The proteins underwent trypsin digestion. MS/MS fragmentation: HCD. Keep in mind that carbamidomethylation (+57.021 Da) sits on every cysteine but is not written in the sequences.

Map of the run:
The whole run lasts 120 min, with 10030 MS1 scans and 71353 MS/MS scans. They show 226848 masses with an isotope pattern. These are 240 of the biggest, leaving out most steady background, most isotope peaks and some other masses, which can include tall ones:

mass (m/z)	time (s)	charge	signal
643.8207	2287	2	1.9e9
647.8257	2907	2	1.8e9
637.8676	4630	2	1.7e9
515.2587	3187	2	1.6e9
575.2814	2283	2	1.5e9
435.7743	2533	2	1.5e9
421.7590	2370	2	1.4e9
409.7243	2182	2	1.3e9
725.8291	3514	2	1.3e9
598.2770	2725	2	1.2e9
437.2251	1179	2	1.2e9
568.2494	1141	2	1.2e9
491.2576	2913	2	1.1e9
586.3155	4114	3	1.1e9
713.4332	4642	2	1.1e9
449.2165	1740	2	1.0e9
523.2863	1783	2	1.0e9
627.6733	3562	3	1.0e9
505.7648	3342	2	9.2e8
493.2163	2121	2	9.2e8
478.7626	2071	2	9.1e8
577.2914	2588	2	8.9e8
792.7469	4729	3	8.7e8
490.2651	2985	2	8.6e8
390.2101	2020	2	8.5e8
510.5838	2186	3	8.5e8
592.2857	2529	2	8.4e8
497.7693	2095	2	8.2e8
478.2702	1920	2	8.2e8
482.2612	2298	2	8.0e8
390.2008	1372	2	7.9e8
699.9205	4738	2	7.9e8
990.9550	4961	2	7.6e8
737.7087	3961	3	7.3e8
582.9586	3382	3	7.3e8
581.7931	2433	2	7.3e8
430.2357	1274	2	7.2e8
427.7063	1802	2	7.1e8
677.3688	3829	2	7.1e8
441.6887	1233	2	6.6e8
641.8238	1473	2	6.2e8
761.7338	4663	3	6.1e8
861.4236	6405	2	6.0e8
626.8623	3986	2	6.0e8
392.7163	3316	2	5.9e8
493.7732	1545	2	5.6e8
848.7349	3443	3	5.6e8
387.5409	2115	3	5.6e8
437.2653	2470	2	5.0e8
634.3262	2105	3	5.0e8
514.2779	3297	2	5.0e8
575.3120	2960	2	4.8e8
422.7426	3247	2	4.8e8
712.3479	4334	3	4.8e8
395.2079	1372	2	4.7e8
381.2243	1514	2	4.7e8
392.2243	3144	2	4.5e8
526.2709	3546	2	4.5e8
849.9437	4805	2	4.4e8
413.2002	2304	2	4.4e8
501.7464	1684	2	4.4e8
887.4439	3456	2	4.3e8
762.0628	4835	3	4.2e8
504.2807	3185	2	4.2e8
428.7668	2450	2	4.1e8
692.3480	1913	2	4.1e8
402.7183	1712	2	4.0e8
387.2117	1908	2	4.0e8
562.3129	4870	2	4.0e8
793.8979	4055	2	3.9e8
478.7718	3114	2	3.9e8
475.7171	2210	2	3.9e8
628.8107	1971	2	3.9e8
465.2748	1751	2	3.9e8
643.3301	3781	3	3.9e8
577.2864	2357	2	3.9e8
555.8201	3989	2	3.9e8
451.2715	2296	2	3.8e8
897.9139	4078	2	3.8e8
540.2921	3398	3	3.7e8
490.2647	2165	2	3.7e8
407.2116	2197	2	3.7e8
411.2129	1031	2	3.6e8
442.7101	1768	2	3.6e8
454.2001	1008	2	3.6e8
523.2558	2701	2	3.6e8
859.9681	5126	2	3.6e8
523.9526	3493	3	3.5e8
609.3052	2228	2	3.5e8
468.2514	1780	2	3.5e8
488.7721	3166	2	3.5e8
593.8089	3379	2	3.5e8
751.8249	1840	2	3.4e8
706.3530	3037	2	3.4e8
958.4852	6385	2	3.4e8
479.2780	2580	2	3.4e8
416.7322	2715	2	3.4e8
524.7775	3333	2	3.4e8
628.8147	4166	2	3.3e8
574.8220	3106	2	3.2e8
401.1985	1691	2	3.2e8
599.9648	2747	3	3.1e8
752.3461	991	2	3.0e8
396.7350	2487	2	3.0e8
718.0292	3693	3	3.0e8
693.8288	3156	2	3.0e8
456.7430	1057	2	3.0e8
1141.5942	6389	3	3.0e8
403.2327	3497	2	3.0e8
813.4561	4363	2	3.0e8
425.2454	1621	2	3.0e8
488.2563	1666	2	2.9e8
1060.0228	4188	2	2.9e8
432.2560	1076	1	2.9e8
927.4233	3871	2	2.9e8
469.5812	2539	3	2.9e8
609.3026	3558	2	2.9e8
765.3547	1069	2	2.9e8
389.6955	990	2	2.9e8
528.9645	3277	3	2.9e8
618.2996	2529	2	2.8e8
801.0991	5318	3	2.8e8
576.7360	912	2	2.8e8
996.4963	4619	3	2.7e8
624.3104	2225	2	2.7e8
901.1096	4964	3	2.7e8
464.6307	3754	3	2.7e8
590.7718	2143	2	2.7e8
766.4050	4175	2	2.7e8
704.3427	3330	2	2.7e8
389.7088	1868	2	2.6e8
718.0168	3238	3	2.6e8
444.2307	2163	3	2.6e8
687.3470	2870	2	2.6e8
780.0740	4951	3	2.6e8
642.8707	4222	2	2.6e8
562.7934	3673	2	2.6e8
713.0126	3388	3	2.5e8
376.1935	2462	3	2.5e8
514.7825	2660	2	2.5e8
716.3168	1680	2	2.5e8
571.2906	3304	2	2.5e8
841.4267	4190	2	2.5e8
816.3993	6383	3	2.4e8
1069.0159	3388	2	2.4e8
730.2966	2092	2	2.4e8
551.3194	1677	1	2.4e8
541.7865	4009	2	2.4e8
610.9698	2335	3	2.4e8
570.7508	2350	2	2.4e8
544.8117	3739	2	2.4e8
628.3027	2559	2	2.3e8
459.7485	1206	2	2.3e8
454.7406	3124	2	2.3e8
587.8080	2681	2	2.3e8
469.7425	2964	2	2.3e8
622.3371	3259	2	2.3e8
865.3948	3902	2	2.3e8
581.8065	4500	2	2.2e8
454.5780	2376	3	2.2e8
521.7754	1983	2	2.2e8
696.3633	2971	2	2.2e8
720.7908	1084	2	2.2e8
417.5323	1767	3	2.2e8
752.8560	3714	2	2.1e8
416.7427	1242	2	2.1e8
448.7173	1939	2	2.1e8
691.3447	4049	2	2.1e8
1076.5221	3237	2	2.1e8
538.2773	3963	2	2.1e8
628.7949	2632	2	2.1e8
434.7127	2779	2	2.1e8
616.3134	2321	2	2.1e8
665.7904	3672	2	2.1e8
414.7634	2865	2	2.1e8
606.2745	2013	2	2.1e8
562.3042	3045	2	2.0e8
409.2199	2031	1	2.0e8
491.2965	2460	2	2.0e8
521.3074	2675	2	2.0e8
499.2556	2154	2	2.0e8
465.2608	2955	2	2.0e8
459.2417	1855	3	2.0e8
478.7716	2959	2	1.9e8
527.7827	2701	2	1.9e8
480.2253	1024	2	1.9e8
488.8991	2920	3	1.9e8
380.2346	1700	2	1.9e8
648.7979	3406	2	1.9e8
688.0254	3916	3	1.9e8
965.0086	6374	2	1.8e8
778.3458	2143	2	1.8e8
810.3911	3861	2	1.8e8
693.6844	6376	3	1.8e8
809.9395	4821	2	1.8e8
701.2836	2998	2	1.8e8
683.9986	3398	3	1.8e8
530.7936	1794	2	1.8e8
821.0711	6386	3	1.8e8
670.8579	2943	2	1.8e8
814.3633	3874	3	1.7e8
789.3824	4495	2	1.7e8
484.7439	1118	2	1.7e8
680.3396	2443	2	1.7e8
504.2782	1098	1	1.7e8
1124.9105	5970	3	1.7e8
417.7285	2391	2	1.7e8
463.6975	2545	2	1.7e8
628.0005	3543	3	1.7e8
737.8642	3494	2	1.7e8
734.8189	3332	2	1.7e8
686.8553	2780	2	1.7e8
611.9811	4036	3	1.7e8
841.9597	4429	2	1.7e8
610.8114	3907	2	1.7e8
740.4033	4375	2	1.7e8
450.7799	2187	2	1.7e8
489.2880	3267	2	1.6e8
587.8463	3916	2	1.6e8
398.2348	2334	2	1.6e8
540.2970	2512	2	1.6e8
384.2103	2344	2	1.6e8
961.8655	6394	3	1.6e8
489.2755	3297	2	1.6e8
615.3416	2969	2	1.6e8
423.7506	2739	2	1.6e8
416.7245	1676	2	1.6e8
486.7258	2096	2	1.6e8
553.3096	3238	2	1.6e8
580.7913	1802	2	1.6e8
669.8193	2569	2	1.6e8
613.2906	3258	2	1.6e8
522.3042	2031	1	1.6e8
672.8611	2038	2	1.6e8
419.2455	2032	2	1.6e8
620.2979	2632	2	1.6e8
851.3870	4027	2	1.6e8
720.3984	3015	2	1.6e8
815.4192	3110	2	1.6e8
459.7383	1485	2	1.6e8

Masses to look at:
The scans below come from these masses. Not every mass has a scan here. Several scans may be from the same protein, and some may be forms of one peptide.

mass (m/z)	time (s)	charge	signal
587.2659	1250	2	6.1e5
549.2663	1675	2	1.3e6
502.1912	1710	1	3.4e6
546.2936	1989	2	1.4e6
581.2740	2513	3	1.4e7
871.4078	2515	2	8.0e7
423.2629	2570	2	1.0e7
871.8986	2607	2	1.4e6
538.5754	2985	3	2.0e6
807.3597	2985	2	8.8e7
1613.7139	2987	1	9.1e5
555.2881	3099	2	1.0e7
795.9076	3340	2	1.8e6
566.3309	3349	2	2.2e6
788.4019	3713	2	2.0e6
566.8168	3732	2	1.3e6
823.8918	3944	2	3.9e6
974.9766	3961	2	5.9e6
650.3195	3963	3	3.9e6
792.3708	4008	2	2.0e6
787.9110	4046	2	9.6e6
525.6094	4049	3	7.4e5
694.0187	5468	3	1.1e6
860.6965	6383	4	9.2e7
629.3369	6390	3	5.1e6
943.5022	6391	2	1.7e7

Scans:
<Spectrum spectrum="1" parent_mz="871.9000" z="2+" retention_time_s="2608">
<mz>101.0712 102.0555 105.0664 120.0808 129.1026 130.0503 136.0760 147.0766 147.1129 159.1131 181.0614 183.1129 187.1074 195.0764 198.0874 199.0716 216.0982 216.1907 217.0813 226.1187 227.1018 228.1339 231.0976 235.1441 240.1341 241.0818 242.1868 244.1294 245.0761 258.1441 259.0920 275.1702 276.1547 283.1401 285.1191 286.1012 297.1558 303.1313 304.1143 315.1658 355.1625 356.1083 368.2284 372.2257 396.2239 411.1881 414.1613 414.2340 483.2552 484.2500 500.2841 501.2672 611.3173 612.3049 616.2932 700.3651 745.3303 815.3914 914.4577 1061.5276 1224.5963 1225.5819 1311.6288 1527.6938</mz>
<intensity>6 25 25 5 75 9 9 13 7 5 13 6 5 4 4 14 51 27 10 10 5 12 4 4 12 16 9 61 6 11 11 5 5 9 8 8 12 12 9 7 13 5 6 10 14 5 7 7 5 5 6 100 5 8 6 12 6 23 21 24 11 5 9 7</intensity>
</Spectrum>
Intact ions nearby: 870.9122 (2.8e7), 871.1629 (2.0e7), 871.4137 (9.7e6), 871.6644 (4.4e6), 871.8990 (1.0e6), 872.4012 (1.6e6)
Assignments:
101.0712,imm(Q)
102.0555,imm(E)
120.0808,imm(F)
129.1026,y(1)-H2O
136.0760,imm(Y)
147.1129,y(1)
198.0874,b(2)-H2O
199.0716,b(2)-NH3
216.0982,b(2)
258.1441,y(2)-H2O
276.1547,y(2)
285.1191,b(3)-H2O
286.1012,b(3)-NH3
297.1558,int. AQP
303.1313,b(3)
304.1143,int. SES
355.1625,int. PQQ(+0.98)
414.1613,b(4)-H2O
483.2552,y(4)-H2O
501.2672,y(4)
612.3049,y(5)-NH3
700.3651,y(6)
815.3914,y(7)
914.4577,y(8)
1061.5276,y(9)
1224.5963,y(10)
1311.6288,y(11)
1527.6938,y(13)
Interpretation: SQSESYFVDAQPQQ(+0.98)K
Est. probability: 60%
Could also be: SQSESYFVDAQPQ(+0.98)QK, probability 35%
Localization is not certain.

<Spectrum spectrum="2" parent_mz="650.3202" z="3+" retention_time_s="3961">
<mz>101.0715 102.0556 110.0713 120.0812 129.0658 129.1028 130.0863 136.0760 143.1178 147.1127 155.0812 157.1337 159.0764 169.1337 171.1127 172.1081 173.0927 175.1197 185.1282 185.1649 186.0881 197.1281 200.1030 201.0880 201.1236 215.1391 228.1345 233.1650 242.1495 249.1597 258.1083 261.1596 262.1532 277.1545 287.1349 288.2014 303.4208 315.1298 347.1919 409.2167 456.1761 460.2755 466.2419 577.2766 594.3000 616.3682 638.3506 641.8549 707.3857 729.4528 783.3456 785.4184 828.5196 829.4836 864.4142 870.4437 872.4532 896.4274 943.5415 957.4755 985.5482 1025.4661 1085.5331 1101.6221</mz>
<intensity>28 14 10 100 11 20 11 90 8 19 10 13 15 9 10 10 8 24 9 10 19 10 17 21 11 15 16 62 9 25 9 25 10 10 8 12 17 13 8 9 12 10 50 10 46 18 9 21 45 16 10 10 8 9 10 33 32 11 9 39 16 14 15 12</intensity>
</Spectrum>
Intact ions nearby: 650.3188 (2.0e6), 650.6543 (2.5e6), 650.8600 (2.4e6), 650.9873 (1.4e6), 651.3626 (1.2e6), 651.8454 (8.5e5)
Assignments:
101.0715,imm(Q)
102.0556,imm(E)
120.0812,imm(F)
136.0760,imm(Y)
172.1081,int. AQ-CO
173.0927,int. EA-CO
175.1197,y(1)
186.0881,int. QG
200.1030,int. AQ
201.0880,int. EA
201.1236,int. LS
233.1650,a(2)
242.1495,int. LQ
249.1597,int. YL-CO
261.1596,b(2)
262.1532,y(2)
277.1545,int. YL
409.2167,y(3)
466.2419,y(4)
577.2766,y(5)-NH3
594.3000,y(5)
707.3857,y(6)
864.4142,b(8)
870.4437,y(7)
957.4755,y(8)
1085.5331,y(9)
Interpretation: FLSSTEAQQSYLQGFSR
Est. probability: 99%

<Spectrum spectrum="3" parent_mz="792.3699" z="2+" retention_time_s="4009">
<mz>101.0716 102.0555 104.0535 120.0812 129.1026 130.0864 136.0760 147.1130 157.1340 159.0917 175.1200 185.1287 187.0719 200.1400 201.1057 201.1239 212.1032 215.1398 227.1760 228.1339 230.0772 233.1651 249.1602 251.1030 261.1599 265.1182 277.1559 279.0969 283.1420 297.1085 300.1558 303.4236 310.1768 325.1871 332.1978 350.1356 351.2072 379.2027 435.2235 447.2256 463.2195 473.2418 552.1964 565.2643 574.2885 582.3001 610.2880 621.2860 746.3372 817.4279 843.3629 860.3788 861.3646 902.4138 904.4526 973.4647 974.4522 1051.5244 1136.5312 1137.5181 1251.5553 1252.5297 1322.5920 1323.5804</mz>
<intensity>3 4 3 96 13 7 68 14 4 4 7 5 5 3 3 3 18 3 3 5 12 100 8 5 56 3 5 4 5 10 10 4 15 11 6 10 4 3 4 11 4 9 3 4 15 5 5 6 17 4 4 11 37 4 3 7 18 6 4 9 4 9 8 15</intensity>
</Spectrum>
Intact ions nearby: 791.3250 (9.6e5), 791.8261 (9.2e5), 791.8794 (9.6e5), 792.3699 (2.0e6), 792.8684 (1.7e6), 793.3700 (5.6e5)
Assignments:
120.0812,imm(F)
129.1026,y(1)-H2O
130.0864,y(1)-NH3
136.0760,imm(Y)
147.1130,y(1)
157.1340,int. LA-CO
185.1287,int. LA
187.0719,int. AD
233.1651,a(2)
249.1602,int. YI-CO
251.1030,int. DY-CO
261.1599,b(2)
265.1182,int. TY
277.1559,int. YI
279.0969,int. DY
300.1558,int. LAD
310.1768,y(2)
332.1978,b(3)
350.1356,int. ADY
447.2256,b(4)
463.2195,int. LADY
473.2418,y(3)
574.2885,y(4)
610.2880,b(5)
746.3372,y(6)
843.3629,y(7)-H2O
861.3646,y(7)
974.4522,y(8)
1137.5181,y(9)
1252.5297,y(10)
1323.5804,y(11)
Interpretation: FLADYIN(+0.98)GDTYYK
Est. probability: 99%

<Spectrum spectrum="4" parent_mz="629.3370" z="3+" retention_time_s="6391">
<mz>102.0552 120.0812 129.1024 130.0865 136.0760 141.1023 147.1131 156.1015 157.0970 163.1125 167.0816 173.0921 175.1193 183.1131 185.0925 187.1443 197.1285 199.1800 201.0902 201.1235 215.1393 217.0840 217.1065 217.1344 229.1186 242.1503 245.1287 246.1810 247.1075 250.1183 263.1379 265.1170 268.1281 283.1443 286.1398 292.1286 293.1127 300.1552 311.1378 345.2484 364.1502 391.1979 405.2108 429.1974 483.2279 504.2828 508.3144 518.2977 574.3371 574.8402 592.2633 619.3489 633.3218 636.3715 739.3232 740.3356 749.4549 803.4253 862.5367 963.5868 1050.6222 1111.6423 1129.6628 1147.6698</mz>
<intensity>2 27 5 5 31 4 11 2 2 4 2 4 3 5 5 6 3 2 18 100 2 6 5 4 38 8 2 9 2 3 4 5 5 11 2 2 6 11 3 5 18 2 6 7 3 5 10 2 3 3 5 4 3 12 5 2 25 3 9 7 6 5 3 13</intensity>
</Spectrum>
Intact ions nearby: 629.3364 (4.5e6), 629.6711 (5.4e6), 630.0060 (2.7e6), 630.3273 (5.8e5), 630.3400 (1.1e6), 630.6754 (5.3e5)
Assignments:
102.0552,imm(E)
120.0812,imm(F)
129.1024,y(1)-H2O
130.0865,y(1)-NH3
136.0760,imm(Y)
147.1131,y(1)
157.0970,int. PS-CO
167.0816,int. PS-H2O
185.0925,int. PS
187.1443,int. TI-CO
197.1285,int. TI-H2O
201.1235,a(2)
215.1393,int. TI
217.1344,int. FP-CO
229.1186,b(2)
242.1503,int. LQ
245.1287,int. FP
246.1810,y(2)
263.1379,int. YV
265.1170,int. EY-CO
268.1281,int. PST-H2O
283.1443,int. YF-CO
286.1398,int. PST
292.1286,int. QY
293.1127,int. EY
300.1552,b(3)
311.1378,int. YF
345.2484,y(3)
364.1502,int. AEY
391.1979,int. QYV
405.2108,int. LQY
429.1974,b(4)
504.2828,int. LQYV
508.3144,y(4)
518.2977,int. ILQY
574.3371,y(10)^2
574.8402,y(10)^2 iso1
592.2633,b(5)
619.3489,y(5)-NH3
636.3715,y(5)
739.3232,b(6)
749.4549,y(6)
862.5367,y(7)
963.5868,y(8)
1050.6222,y(9)
1129.6628,y(10)-H2O
1147.6698,y(10)
Interpretation: DLAEYFPSTILQYVVK
Est. probability: 99%

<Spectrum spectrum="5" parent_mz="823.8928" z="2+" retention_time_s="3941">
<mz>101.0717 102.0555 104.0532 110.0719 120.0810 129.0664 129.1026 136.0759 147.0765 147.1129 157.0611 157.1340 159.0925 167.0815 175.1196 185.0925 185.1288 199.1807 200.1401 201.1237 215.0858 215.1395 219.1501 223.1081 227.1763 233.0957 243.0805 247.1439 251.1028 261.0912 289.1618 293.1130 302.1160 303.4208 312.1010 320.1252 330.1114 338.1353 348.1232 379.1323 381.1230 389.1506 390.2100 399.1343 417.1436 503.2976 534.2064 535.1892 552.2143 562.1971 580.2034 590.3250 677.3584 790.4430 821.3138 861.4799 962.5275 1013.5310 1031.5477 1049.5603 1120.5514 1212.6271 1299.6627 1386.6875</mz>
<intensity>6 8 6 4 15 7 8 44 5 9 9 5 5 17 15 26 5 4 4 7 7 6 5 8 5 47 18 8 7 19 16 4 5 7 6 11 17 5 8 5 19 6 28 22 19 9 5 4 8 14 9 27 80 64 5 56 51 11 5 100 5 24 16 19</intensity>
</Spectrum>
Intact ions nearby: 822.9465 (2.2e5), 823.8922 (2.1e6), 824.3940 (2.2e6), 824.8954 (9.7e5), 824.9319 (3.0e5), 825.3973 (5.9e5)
Assignments:
102.0555,a(1)
104.0532,imm(M)
136.0759,imm(Y)
157.1340,int. AL-CO
175.1196,y(1)
185.1288,int. AL
201.1237,int. LS
215.1395,int. LT
223.1081,int. SY-CO
233.0957,a(2)
243.0805,b(2)-H2O
251.1028,int. SY
261.0912,b(2)
289.1618,y(3)
320.1252,a(3)
330.1114,b(3)-H2O
338.1353,int. SSY
348.1232,b(3)
390.2100,y(4)
417.1436,b(4)-H2O
503.2976,y(5)
580.2034,b(5)-H2O
590.3250,y(6)
677.3584,y(7)
790.4430,y(8)
861.4799,y(9)
962.5275,y(10)
1031.5477,y(11)-H2O
1049.5603,y(11)
1212.6271,y(12)
1299.6627,y(13)
1386.6875,y(14)
Interpretation: EMSSYSTALSSLTGGR
Est. probability: 99%

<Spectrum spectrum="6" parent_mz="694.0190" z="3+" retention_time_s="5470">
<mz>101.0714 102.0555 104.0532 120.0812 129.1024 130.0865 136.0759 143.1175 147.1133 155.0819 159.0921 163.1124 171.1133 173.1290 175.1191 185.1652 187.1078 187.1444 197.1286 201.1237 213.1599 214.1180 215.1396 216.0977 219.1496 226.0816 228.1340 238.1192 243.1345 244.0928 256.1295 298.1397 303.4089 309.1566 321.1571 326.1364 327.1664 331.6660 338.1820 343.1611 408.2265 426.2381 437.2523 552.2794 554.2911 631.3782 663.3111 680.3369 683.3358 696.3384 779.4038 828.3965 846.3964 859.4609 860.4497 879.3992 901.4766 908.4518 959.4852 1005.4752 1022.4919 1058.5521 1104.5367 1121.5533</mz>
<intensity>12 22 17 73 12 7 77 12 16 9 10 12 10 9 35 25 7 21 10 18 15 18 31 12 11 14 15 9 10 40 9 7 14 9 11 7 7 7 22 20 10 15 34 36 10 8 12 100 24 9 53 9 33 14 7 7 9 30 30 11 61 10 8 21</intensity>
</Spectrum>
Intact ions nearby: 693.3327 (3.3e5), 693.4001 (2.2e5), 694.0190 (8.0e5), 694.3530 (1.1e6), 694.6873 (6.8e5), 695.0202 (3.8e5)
Assignments:
101.0714,imm(Q)
102.0555,imm(E)
136.0759,imm(Y)
143.1175,int. AV-CO
155.0819,b(2)
171.1133,int. AV
175.1191,y(1)
185.1652,int. IV-CO
213.1599,int. IV
214.1180,int. VN
216.0977,int. NE-CO
226.0816,int. NE-H2O
228.1340,a(3)
238.1192,b(3)-H2O
244.0928,int. NE
256.1295,b(3)
309.1566,b(4)-H2O
321.1571,y(2)-NH3
327.1664,b(4)
331.6660,y(5)-H2O^2
338.1820,y(2)
343.1611,int. VNE
408.2265,b(5)-H2O
426.2381,b(5)
437.2523,y(3)
552.2794,y(4)
554.2911,b(6)
663.3111,y(5)-NH3
680.3369,y(5)
683.3358,b(7)
779.4038,y(6)
828.3965,b(8)-H2O
846.3964,b(8)
908.4518,y(7)
959.4852,b(9)
1005.4752,y(8)-NH3
1022.4919,y(8)
1058.5521,b(10)
1104.5367,y(9)-NH3
1121.5533,y(9)
Interpretation: GPTAVQEYIVNEVQDVYR
Est. probability: 99%

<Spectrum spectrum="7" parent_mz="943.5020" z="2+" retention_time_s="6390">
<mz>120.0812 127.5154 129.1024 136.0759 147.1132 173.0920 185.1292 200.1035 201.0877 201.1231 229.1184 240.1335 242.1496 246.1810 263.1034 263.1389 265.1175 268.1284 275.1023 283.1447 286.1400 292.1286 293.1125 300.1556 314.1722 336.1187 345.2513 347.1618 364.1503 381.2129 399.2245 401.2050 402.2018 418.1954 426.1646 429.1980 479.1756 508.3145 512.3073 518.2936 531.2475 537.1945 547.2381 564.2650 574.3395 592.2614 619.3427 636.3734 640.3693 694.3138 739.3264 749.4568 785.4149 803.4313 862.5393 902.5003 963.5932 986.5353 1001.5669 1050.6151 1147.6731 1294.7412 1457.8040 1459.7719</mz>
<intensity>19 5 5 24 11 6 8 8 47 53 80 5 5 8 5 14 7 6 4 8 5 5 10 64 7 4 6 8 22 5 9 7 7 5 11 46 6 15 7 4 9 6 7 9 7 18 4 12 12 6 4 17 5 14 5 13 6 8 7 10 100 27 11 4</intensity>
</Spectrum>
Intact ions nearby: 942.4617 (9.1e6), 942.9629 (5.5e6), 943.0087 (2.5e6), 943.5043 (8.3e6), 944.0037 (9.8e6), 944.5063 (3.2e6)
Same neutral mass as scan 4, in a different charge state and at about the same time. Shared peaks include scan 4's y(4), y(5), y(6), y(7), y(8), y(9), y(10) and y(10)^2.
Assignments:
120.0812,imm(F)
129.1024,y(1)-H2O
136.0759,imm(Y)
147.1132,y(1)
173.0920,int. AE-CO
185.1292,int. LA
201.0877,int. AE
201.1231,a(2)
229.1184,b(2)
242.1496,int. LQ
246.1810,y(2)
263.1389,int. YV
265.1175,int. EY-CO
268.1284,int. PST-H2O
275.1023,int. EY-H2O
286.1400,int. PST
292.1286,int. QY
293.1125,int. EY
300.1556,b(3)
314.1722,int. LAE
345.2513,y(3)
364.1503,int. AEY
399.2245,int. PSTI
401.2050,a(4)
429.1980,b(4)
508.3145,y(4)
512.3073,int. PSTIL
518.2936,int. ILQY
564.2650,a(5)
574.3395,y(10)^2
592.2614,b(5)
619.3427,y(5)-NH3
636.3734,y(5)
640.3693,int. PSTILQ
739.3264,b(6)
749.4568,y(6)
785.4149,y(13)-NH3^2
862.5393,y(7)
963.5932,y(8)
1050.6151,y(9)
1147.6731,y(10)
1294.7412,y(11)
1457.8040,y(12)
Interpretation: DLAEYFPSTILQYVVK
Est. probability: 99%

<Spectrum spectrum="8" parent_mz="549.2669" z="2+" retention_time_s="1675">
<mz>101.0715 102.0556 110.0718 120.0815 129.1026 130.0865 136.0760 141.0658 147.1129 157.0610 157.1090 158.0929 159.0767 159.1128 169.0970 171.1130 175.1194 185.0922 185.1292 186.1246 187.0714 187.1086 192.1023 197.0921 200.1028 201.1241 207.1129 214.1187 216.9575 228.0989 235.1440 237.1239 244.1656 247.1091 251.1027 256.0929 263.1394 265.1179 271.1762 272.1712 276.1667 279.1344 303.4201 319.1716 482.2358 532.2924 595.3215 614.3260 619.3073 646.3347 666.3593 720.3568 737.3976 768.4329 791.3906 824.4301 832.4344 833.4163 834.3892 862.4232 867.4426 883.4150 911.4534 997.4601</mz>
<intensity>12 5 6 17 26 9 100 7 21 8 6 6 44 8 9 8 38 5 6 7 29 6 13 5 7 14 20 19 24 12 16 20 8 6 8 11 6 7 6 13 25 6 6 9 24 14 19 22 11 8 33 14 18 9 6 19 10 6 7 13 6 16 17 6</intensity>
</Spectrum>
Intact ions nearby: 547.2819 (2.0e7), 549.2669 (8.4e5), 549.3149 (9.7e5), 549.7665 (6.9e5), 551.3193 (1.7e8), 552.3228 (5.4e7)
Assignments:
136.0760,imm(Y)
157.1090,y(1)-H2O
158.0929,y(1)-NH3
159.0767,a(2)
175.1194,y(1)
185.1292,int. AI
187.0714,b(2)
256.0929,b(3)-H2O
319.1716,y(3)
482.2358,y(4)
595.3215,y(5)
666.3593,y(6)
737.3976,y(7)
824.4301,y(8)
911.4534,y(9)
Interpretation: DASSAAIYGSR
Est. probability: 99%

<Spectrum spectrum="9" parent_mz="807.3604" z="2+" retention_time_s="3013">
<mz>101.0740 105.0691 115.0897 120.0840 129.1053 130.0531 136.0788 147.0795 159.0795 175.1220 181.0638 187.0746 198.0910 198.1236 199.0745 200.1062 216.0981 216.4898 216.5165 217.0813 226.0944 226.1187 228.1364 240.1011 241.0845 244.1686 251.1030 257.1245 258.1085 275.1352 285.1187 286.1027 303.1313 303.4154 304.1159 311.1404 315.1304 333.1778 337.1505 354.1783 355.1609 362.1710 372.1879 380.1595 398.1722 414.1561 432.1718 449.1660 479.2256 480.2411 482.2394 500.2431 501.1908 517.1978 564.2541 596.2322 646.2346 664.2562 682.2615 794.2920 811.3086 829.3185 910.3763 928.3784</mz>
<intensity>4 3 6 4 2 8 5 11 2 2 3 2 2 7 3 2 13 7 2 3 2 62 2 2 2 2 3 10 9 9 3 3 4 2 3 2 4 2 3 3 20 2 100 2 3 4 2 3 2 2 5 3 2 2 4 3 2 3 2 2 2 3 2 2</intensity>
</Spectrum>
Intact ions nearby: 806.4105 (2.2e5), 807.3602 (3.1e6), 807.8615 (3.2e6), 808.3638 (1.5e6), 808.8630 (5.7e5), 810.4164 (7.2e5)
Assignments:
198.0910,b(2)-H2O
198.1236,int. QP-CO
199.0745,b(2)-NH3
216.0981,b(2)
217.0813,int. SE
226.1187,int. QP
251.1030,int. SY
257.1245,y(2)-H2O
258.1085,y(2)-NH3
275.1352,y(2)
285.1187,b(3)-H2O
286.1027,b(3)-NH3
303.1313,b(3)
304.1159,int. SES
311.1404,int. YF
315.1304,int. DAQ
354.1783,y(3)-H2O
355.1609,y(3)-NH3
362.1710,int. FVD
372.1879,y(3)
380.1595,int. SYF-H2O
398.1722,int. SYF
414.1561,b(4)-H2O
432.1718,b(4)
482.2394,y(4)-H2O
500.2431,y(4)
501.1908,b(5)-H2O
664.2562,b(6)-H2O
682.2615,b(6)
Interpretation: SQSESYFVDAQPQQ
Est. probability: 99%

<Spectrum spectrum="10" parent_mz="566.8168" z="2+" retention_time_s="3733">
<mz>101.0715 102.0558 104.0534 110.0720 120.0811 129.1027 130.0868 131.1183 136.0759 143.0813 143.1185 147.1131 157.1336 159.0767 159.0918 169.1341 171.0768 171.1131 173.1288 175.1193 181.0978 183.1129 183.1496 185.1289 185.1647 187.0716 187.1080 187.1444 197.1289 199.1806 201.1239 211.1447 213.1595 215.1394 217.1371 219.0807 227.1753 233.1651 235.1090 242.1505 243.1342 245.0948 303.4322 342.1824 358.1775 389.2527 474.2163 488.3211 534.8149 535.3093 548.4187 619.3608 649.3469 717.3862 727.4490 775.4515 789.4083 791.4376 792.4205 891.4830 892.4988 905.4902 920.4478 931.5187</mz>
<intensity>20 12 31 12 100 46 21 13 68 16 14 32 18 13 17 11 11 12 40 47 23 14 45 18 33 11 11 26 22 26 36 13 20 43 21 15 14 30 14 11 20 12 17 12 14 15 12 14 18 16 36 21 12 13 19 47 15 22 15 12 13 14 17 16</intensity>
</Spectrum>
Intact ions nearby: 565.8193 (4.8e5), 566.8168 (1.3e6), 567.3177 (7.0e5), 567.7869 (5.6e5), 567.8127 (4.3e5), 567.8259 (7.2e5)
Assignments:
104.0534,imm(M)
175.1193,y(1)
181.0978,b(2)-CH4SO
245.0948,b(2)
358.1775,b(3)
389.2527,y(3)
488.3211,y(4)
534.8149,precursor-CH4SO^2
619.3608,y(5)
775.4515,y(7)
Interpretation: M(+15.99)PIGVMVTLR
Est. probability: 90%

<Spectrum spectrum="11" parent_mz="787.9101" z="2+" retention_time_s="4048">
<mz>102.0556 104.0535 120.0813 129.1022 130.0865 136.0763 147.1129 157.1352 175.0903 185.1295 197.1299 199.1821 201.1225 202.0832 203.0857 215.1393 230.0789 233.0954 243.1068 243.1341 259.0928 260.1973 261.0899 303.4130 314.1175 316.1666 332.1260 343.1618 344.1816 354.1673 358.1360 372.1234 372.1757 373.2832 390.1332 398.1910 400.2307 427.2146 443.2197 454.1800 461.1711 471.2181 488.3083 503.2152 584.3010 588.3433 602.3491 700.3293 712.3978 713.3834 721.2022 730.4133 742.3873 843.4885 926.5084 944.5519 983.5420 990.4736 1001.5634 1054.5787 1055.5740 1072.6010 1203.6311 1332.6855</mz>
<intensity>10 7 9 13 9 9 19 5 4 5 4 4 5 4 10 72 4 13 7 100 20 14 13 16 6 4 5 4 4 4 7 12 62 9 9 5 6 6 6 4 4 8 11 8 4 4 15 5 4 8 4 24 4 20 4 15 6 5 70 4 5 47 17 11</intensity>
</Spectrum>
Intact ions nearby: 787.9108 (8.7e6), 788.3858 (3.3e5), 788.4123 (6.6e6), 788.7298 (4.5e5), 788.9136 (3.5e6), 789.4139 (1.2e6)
Assignments:
102.0556,imm(E)
104.0535,imm(M)
129.1022,y(1)-H2O
130.0865,y(1)-NH3
147.1129,y(1)
175.0903,int. MA-CO
202.0832,int. ND-CO
203.0857,int. MA
215.1393,a(2)
230.0789,int. ND
233.0954,int. EM-CO
243.1068,int. QN
243.1341,b(2)
259.0928,int. EE
260.1973,y(2)
261.0899,int. EM
314.1175,int. EMA-H2O
332.1260,int. EMA
343.1618,int. NDI
344.1816,a(3)
354.1673,b(3)-H2O
358.1360,int. QND
372.1234,int. EEM-H2O
372.1757,b(3)
373.2832,y(3)
390.1332,int. EEM
461.1711,int. EEMA
471.2181,int. IQND
488.3083,y(4)
503.2152,b(4)
602.3491,y(5)
712.3978,y(6)-H2O
713.3834,y(6)-NH3
730.4133,y(6)
843.4885,y(7)
944.5519,y(8)
983.5420,y(9)-H2O
1001.5634,y(9)
1054.5787,y(10)-H2O
1055.5740,y(10)-NH3
1072.6010,y(10)
1203.6311,y(11)
1332.6855,y(12)
Interpretation: LEEMAGTIQNDILK
Est. probability: 99%

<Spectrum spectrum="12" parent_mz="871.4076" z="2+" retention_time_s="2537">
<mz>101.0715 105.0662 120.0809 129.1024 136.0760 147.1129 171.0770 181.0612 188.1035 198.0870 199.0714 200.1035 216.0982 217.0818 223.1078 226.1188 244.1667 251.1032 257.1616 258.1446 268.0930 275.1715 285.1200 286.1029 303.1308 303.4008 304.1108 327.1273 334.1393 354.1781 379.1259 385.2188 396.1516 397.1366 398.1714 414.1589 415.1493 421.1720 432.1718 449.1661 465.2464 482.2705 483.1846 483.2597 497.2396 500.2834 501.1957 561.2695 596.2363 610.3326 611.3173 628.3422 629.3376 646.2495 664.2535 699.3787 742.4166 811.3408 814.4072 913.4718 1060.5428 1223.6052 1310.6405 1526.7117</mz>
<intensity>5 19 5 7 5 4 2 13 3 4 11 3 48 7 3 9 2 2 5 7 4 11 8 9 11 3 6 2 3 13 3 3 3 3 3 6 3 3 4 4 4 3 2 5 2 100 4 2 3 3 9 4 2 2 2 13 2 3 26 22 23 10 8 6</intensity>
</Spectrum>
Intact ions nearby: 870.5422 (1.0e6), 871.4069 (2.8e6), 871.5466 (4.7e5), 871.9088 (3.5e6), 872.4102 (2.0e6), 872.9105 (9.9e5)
Compared with scan 9, the neutral mass is about 128.09 Da heavier. Shared peaks include that scan's b(2), b(3) and b(4). Moved by the same mass: that scan's y(3) to 500.2834 (y(4) here), y(4) to 628.3422 (y(5) here).
Assignments:
101.0715,imm(Q)
120.0809,imm(F)
129.1024,y(1)-H2O
136.0760,imm(Y)
147.1129,y(1)
188.1035,a(2)
198.0870,b(2)-H2O
199.0714,b(2)-NH3
200.1035,int. AQ
216.0982,b(2)
217.0818,int. SE
223.1078,int. SY-CO
226.1188,int. QP
251.1032,int. SY
257.1616,y(2)-H2O
258.1446,y(2)-NH3
275.1715,y(2)
285.1200,b(3)-H2O
286.1029,b(3)-NH3
303.1308,b(3)
354.1781,int. QPQ
385.2188,y(3)-H2O
398.1714,int. SYF
414.1589,b(4)-H2O
415.1493,b(4)-NH3
432.1718,b(4)
482.2705,y(4)-H2O
483.2597,y(4)-NH3
497.2396,int. SYFV
500.2834,y(4)
501.1957,b(5)-H2O
611.3173,y(5)-NH3
628.3422,y(5)
664.2535,b(6)-H2O
699.3787,y(6)
814.4072,y(7)
913.4718,y(8)
1060.5428,y(9)
1223.6052,y(10)
1310.6405,y(11)
1526.7117,y(13)
Interpretation: SQSESYFVDAQPQQK
Est. probability: 99%

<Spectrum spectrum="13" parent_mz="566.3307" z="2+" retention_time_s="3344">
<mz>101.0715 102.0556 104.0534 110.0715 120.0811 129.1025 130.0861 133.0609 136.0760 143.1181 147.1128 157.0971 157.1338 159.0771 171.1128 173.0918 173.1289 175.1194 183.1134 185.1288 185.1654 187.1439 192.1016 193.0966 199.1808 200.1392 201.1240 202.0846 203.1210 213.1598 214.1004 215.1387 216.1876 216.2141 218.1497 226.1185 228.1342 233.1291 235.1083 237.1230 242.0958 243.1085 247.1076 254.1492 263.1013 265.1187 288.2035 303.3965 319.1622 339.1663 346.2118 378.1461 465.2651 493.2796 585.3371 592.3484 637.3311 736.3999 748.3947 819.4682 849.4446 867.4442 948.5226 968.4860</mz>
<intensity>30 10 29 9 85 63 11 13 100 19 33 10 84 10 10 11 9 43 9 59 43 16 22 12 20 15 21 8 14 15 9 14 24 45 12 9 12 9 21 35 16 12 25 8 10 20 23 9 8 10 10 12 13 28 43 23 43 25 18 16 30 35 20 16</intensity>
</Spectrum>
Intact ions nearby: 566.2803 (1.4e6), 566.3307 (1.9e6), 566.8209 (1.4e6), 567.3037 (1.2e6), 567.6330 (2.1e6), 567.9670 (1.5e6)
Assignments:
101.0715,imm(Q)
120.0811,imm(F)
129.1025,y(1)-H2O
130.0861,y(1)-NH3
147.1128,y(1)
157.1338,a(2)
185.1288,b(2)
200.1392,y(2)-H2O
201.1240,y(2)-NH3
218.1497,y(2)
346.2118,y(3)
493.2796,y(4)
592.3484,y(5)
819.4682,y(7)
Interpretation: AIQNIVFQAK
Est. probability: 99%

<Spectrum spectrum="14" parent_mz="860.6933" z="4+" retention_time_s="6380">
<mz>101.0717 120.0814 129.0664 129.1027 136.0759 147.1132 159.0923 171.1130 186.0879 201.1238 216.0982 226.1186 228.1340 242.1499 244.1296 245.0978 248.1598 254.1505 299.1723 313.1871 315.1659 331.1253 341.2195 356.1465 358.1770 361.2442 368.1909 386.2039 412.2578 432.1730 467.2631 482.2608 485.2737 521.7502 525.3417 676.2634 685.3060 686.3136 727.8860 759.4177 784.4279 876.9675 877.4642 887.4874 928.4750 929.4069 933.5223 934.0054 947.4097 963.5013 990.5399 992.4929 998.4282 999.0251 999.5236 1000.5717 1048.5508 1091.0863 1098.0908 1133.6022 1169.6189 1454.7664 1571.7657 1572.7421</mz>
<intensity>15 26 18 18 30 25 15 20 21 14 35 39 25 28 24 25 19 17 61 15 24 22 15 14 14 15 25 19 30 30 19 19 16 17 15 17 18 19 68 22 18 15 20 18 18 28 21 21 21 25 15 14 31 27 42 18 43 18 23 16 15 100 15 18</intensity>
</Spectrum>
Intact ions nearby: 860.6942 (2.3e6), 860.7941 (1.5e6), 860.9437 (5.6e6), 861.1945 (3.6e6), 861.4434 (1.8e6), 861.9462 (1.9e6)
Assignments:
101.0717,imm(Q)
120.0814,imm(F)
129.1027,y(1)-H2O
147.1132,y(1)
216.0982,b(2)
242.1499,int. LAG
313.1871,int. LAGA
315.1659,int. NSL
331.1253,b(3)
341.2195,int. VIQ
356.1465,int. PEE
386.2039,int. ANSL
432.1730,b(4)
676.2634,b(6)
727.8860,y(12)^2
759.4177,y(6)
784.4279,y(13)^2
877.4642,y(15)^2
929.4069,b(9)-H2O
934.0054,y(16)^2
947.4097,b(9)
990.5399,y(17)^2
1000.5717,y(8)
1091.0863,y(19)^2
1454.7664,y(12)
Interpretation: TNDTPM(+15.99)IGTLAGANSLLN(+0.98)ALPEEVIQHTFNLK
Est. probability: 75%
Could also be: TNDTPM(+15.99)IGTLAGAN(+0.98)SLLNALPEEVIQHTFNLK, probability 10%; something else, probability 15%
Localization is not certain.

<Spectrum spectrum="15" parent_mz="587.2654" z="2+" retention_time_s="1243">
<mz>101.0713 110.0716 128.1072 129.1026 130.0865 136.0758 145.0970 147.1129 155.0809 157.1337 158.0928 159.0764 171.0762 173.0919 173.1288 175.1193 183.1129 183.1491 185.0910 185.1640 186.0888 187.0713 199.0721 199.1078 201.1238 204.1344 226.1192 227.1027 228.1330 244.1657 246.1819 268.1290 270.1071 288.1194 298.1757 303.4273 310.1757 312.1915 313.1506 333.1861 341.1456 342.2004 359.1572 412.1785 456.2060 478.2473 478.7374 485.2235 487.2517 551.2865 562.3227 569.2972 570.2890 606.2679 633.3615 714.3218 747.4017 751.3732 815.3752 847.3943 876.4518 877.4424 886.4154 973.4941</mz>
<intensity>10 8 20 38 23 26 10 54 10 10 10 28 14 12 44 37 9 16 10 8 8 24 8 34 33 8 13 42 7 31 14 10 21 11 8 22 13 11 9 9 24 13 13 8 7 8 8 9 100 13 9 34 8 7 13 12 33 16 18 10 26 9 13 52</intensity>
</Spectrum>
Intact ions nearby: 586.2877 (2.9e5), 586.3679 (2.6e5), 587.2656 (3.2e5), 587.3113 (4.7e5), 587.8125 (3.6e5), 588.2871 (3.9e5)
Assignments:
136.0758,imm(Y)
158.0928,y(1)-NH3
159.0764,a(2)
175.1193,y(1)
187.0713,b(2)
270.1071,b(3)-H2O
288.1194,b(3)
333.1861,y(3)
341.1456,b(4)-H2O
359.1572,b(4)
478.2473,y(4)-H2O
485.2235,y(9)-H2O^2
714.3218,y(6)
751.3732,y(7)-CH4SO
815.3752,y(7)
886.4154,y(8)
Interpretation: DATATAM(+15.99)YGTR
Est. probability: 99%

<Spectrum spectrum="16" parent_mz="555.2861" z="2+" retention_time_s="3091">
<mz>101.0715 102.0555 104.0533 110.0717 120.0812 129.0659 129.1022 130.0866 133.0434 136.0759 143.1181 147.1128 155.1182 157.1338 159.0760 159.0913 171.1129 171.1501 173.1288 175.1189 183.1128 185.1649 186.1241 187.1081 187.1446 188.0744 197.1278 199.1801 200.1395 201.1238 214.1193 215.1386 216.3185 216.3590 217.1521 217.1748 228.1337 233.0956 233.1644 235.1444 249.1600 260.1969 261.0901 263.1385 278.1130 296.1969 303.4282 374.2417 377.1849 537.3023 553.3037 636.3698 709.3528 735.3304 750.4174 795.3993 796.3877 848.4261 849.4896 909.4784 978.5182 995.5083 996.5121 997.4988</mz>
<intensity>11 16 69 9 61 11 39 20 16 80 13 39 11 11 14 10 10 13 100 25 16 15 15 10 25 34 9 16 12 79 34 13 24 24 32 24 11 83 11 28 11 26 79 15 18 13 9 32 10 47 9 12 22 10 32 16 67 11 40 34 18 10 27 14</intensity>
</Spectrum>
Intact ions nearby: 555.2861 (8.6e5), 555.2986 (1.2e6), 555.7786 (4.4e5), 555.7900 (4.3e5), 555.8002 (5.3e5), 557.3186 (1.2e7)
Assignments:
102.0555,imm(E)
104.0533,imm(M)
129.1022,y(1)-H2O
130.0866,y(1)-NH3
136.0759,imm(Y)
147.1128,y(1)
233.0956,a(2)
260.1969,y(2)
261.0901,b(2)
374.2417,y(3)
377.1849,int. NVY
537.3023,y(4)
636.3698,y(5)
750.4174,y(6)
849.4896,y(7)
978.5182,y(8)
Interpretation: MEVNVYNIK
Est. probability: 99%

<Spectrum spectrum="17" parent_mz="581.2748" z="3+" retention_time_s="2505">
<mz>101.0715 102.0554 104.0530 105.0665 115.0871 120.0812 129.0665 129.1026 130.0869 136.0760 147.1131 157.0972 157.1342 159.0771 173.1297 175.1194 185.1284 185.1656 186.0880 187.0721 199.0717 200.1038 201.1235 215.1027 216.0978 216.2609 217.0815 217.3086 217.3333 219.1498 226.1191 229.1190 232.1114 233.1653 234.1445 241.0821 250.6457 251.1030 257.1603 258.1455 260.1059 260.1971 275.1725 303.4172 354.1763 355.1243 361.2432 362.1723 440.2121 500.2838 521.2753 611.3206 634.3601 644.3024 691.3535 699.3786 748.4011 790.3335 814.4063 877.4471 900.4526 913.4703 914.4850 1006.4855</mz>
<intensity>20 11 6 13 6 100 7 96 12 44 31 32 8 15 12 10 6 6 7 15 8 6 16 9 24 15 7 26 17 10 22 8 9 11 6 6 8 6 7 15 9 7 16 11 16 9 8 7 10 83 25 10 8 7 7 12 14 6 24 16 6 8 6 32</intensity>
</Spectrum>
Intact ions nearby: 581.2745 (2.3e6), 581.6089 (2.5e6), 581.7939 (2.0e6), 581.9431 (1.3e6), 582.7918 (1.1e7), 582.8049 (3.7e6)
The same neutral mass as scan 12, at another charge. Recurring here: that scan's b(2), y(1), y(2), y(4), y(6), y(7) and y(8).
Assignments:
101.0715,imm(Q)
102.0554,imm(E)
120.0812,imm(F)
129.1026,y(1)-H2O
130.0869,y(1)-NH3
136.0760,imm(Y)
147.1131,y(1)
199.0717,b(2)-NH3
216.0978,b(2)
250.6457,y(4)^2
257.1603,y(2)-H2O
258.1455,y(2)-NH3
275.1725,y(2)
354.1763,int. QPQ
362.1723,int. FVD
500.2838,y(4)
611.3206,y(5)-NH3
699.3786,y(6)
814.4063,y(7)
913.4703,y(8)
Interpretation: SQSESYFVDAQPQQK
Est. probability: 99%

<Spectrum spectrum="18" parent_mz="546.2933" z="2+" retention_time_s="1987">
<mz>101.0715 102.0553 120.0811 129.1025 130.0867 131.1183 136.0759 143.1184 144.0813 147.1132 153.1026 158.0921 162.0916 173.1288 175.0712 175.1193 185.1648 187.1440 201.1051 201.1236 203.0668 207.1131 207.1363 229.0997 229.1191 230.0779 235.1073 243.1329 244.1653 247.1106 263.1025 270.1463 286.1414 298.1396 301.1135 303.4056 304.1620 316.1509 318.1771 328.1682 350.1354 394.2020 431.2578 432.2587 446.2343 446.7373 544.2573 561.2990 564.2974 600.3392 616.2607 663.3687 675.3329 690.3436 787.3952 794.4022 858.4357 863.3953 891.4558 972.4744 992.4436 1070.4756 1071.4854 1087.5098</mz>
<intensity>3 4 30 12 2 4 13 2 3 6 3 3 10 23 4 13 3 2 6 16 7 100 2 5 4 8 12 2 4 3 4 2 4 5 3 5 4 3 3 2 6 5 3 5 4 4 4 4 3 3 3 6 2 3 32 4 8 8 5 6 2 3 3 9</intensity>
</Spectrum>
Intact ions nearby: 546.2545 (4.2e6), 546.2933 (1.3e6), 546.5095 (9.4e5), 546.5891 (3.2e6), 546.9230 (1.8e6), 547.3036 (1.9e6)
Assignments:
129.1025,y(1)-H2O
130.0867,y(1)-NH3
147.1132,y(1)
173.1288,a(2)
201.1236,b(2)
328.1682,int. VPM
446.2343,y(9)^2
446.7373,y(9)^2 iso1
564.2974,y(6)
663.3687,y(7)
787.3952,b(8)
794.4022,y(8)
858.4357,b(9)
891.4558,y(9)
Interpretation: TVPMVSATASK
Est. probability: 99%

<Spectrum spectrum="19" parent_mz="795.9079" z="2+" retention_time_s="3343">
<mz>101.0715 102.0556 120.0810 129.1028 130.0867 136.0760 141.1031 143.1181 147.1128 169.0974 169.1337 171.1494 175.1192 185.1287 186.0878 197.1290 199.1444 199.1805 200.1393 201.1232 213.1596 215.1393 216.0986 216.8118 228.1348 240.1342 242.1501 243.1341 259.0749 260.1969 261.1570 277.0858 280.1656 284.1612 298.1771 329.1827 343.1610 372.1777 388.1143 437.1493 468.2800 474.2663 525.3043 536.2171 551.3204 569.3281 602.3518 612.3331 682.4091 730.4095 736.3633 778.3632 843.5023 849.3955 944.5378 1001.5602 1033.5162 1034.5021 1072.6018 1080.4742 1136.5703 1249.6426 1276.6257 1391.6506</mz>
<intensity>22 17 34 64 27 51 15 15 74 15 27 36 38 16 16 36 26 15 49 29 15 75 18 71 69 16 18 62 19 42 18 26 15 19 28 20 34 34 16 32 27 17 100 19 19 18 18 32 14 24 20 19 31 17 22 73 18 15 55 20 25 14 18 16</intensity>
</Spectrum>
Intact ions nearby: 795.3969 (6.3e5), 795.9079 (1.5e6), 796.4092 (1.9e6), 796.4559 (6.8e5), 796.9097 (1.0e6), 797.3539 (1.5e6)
Compared with scan 11, this peptide measures about 16.00 Da heavier. The peaks in common include that scan's b(3), y(1), y(2), y(5), y(6), y(8), y(9) and y(10).
Assignments:
101.0715,imm(Q)
102.0556,imm(E)
129.1028,y(1)-H2O
130.0867,y(1)-NH3
147.1128,y(1)
215.1393,a(2)
243.1341,b(2)
260.1969,y(2)
343.1610,int. NDI
372.1777,b(3)
602.3518,y(5)
730.4095,y(6)
944.5378,y(8)
1001.5602,y(9)
1072.6018,y(10)
Interpretation: LEEM(+15.99)AGTIQNDILK
Est. probability: 99%

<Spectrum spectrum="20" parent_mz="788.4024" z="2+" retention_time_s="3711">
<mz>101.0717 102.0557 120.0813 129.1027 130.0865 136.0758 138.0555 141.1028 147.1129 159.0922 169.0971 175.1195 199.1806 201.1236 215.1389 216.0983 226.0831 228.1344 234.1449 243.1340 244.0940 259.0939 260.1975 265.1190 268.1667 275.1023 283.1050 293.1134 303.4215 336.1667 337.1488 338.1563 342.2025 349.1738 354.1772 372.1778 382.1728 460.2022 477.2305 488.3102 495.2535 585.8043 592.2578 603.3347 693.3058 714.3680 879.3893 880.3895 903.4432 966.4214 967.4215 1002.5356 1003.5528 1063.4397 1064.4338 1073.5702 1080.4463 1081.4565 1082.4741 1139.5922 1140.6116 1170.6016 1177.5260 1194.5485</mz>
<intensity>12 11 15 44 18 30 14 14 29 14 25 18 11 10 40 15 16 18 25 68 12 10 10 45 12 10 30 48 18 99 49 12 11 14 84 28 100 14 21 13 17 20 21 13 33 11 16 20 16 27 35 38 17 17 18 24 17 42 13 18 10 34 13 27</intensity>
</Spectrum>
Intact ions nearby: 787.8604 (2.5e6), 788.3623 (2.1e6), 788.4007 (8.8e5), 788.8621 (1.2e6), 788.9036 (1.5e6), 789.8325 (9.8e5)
Compared with scan 11, this peptide measures about 0.98 Da heavier. Shared peaks include that scan's b(2), b(3), y(1), y(2) and y(4). Moved by the same mass: that scan's y(5) to 603.3347, y(9) to 1002.5356, y(10) to 1073.5702.
Assignments:
101.0717,imm(Q)
102.0557,imm(E)
129.1027,y(1)-H2O
130.0865,y(1)-NH3
147.1129,y(1)
215.1389,a(2)
243.1340,b(2)
260.1975,y(2)
372.1778,b(3)
488.3102,y(4)
603.3347,y(5)
714.3680,y(6)-NH3
1002.5356,y(9)
1073.5702,y(10)
Interpretation: LEEMAGTIQN(+0.98)DILK
Est. probability: 99%

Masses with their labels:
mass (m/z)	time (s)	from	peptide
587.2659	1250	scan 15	DATATAM(+15.99)YGTR
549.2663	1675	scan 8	DASSAAIYGSR
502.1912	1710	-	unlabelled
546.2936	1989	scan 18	TVPMVSATASK
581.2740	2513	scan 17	SQSESYFVDAQPQQK
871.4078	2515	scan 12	SQSESYFVDAQPQQK
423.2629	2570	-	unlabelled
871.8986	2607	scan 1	SQSESYFVDAQPQQ(+0.98)K (site uncertain)
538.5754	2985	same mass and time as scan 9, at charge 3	SQSESYFVDAQPQQ
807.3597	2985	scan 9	SQSESYFVDAQPQQ
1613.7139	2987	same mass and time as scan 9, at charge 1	SQSESYFVDAQPQQ
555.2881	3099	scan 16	MEVNVYNIK
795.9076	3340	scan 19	LEEM(+15.99)AGTIQNDILK
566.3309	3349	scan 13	AIQNIVFQAK
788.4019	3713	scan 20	LEEMAGTIQN(+0.98)DILK
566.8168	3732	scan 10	M(+15.99)PIGVMVTLR
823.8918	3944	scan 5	EMSSYSTALSSLTGGR
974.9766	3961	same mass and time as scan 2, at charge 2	FLSSTEAQQSYLQGFSR
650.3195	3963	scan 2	FLSSTEAQQSYLQGFSR
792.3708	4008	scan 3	FLADYIN(+0.98)GDTYYK
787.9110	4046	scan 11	LEEMAGTIQNDILK
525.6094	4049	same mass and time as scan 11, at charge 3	LEEMAGTIQNDILK
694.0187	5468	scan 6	GPTAVQEYIVNEVQDVYR
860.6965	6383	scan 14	TNDTPM(+15.99)IGTLAGANSLLN(+0.98)ALPEEVIQHTFNLK (uncertain)
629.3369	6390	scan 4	DLAEYFPSTILQYVVK
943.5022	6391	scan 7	DLAEYFPSTILQYVVK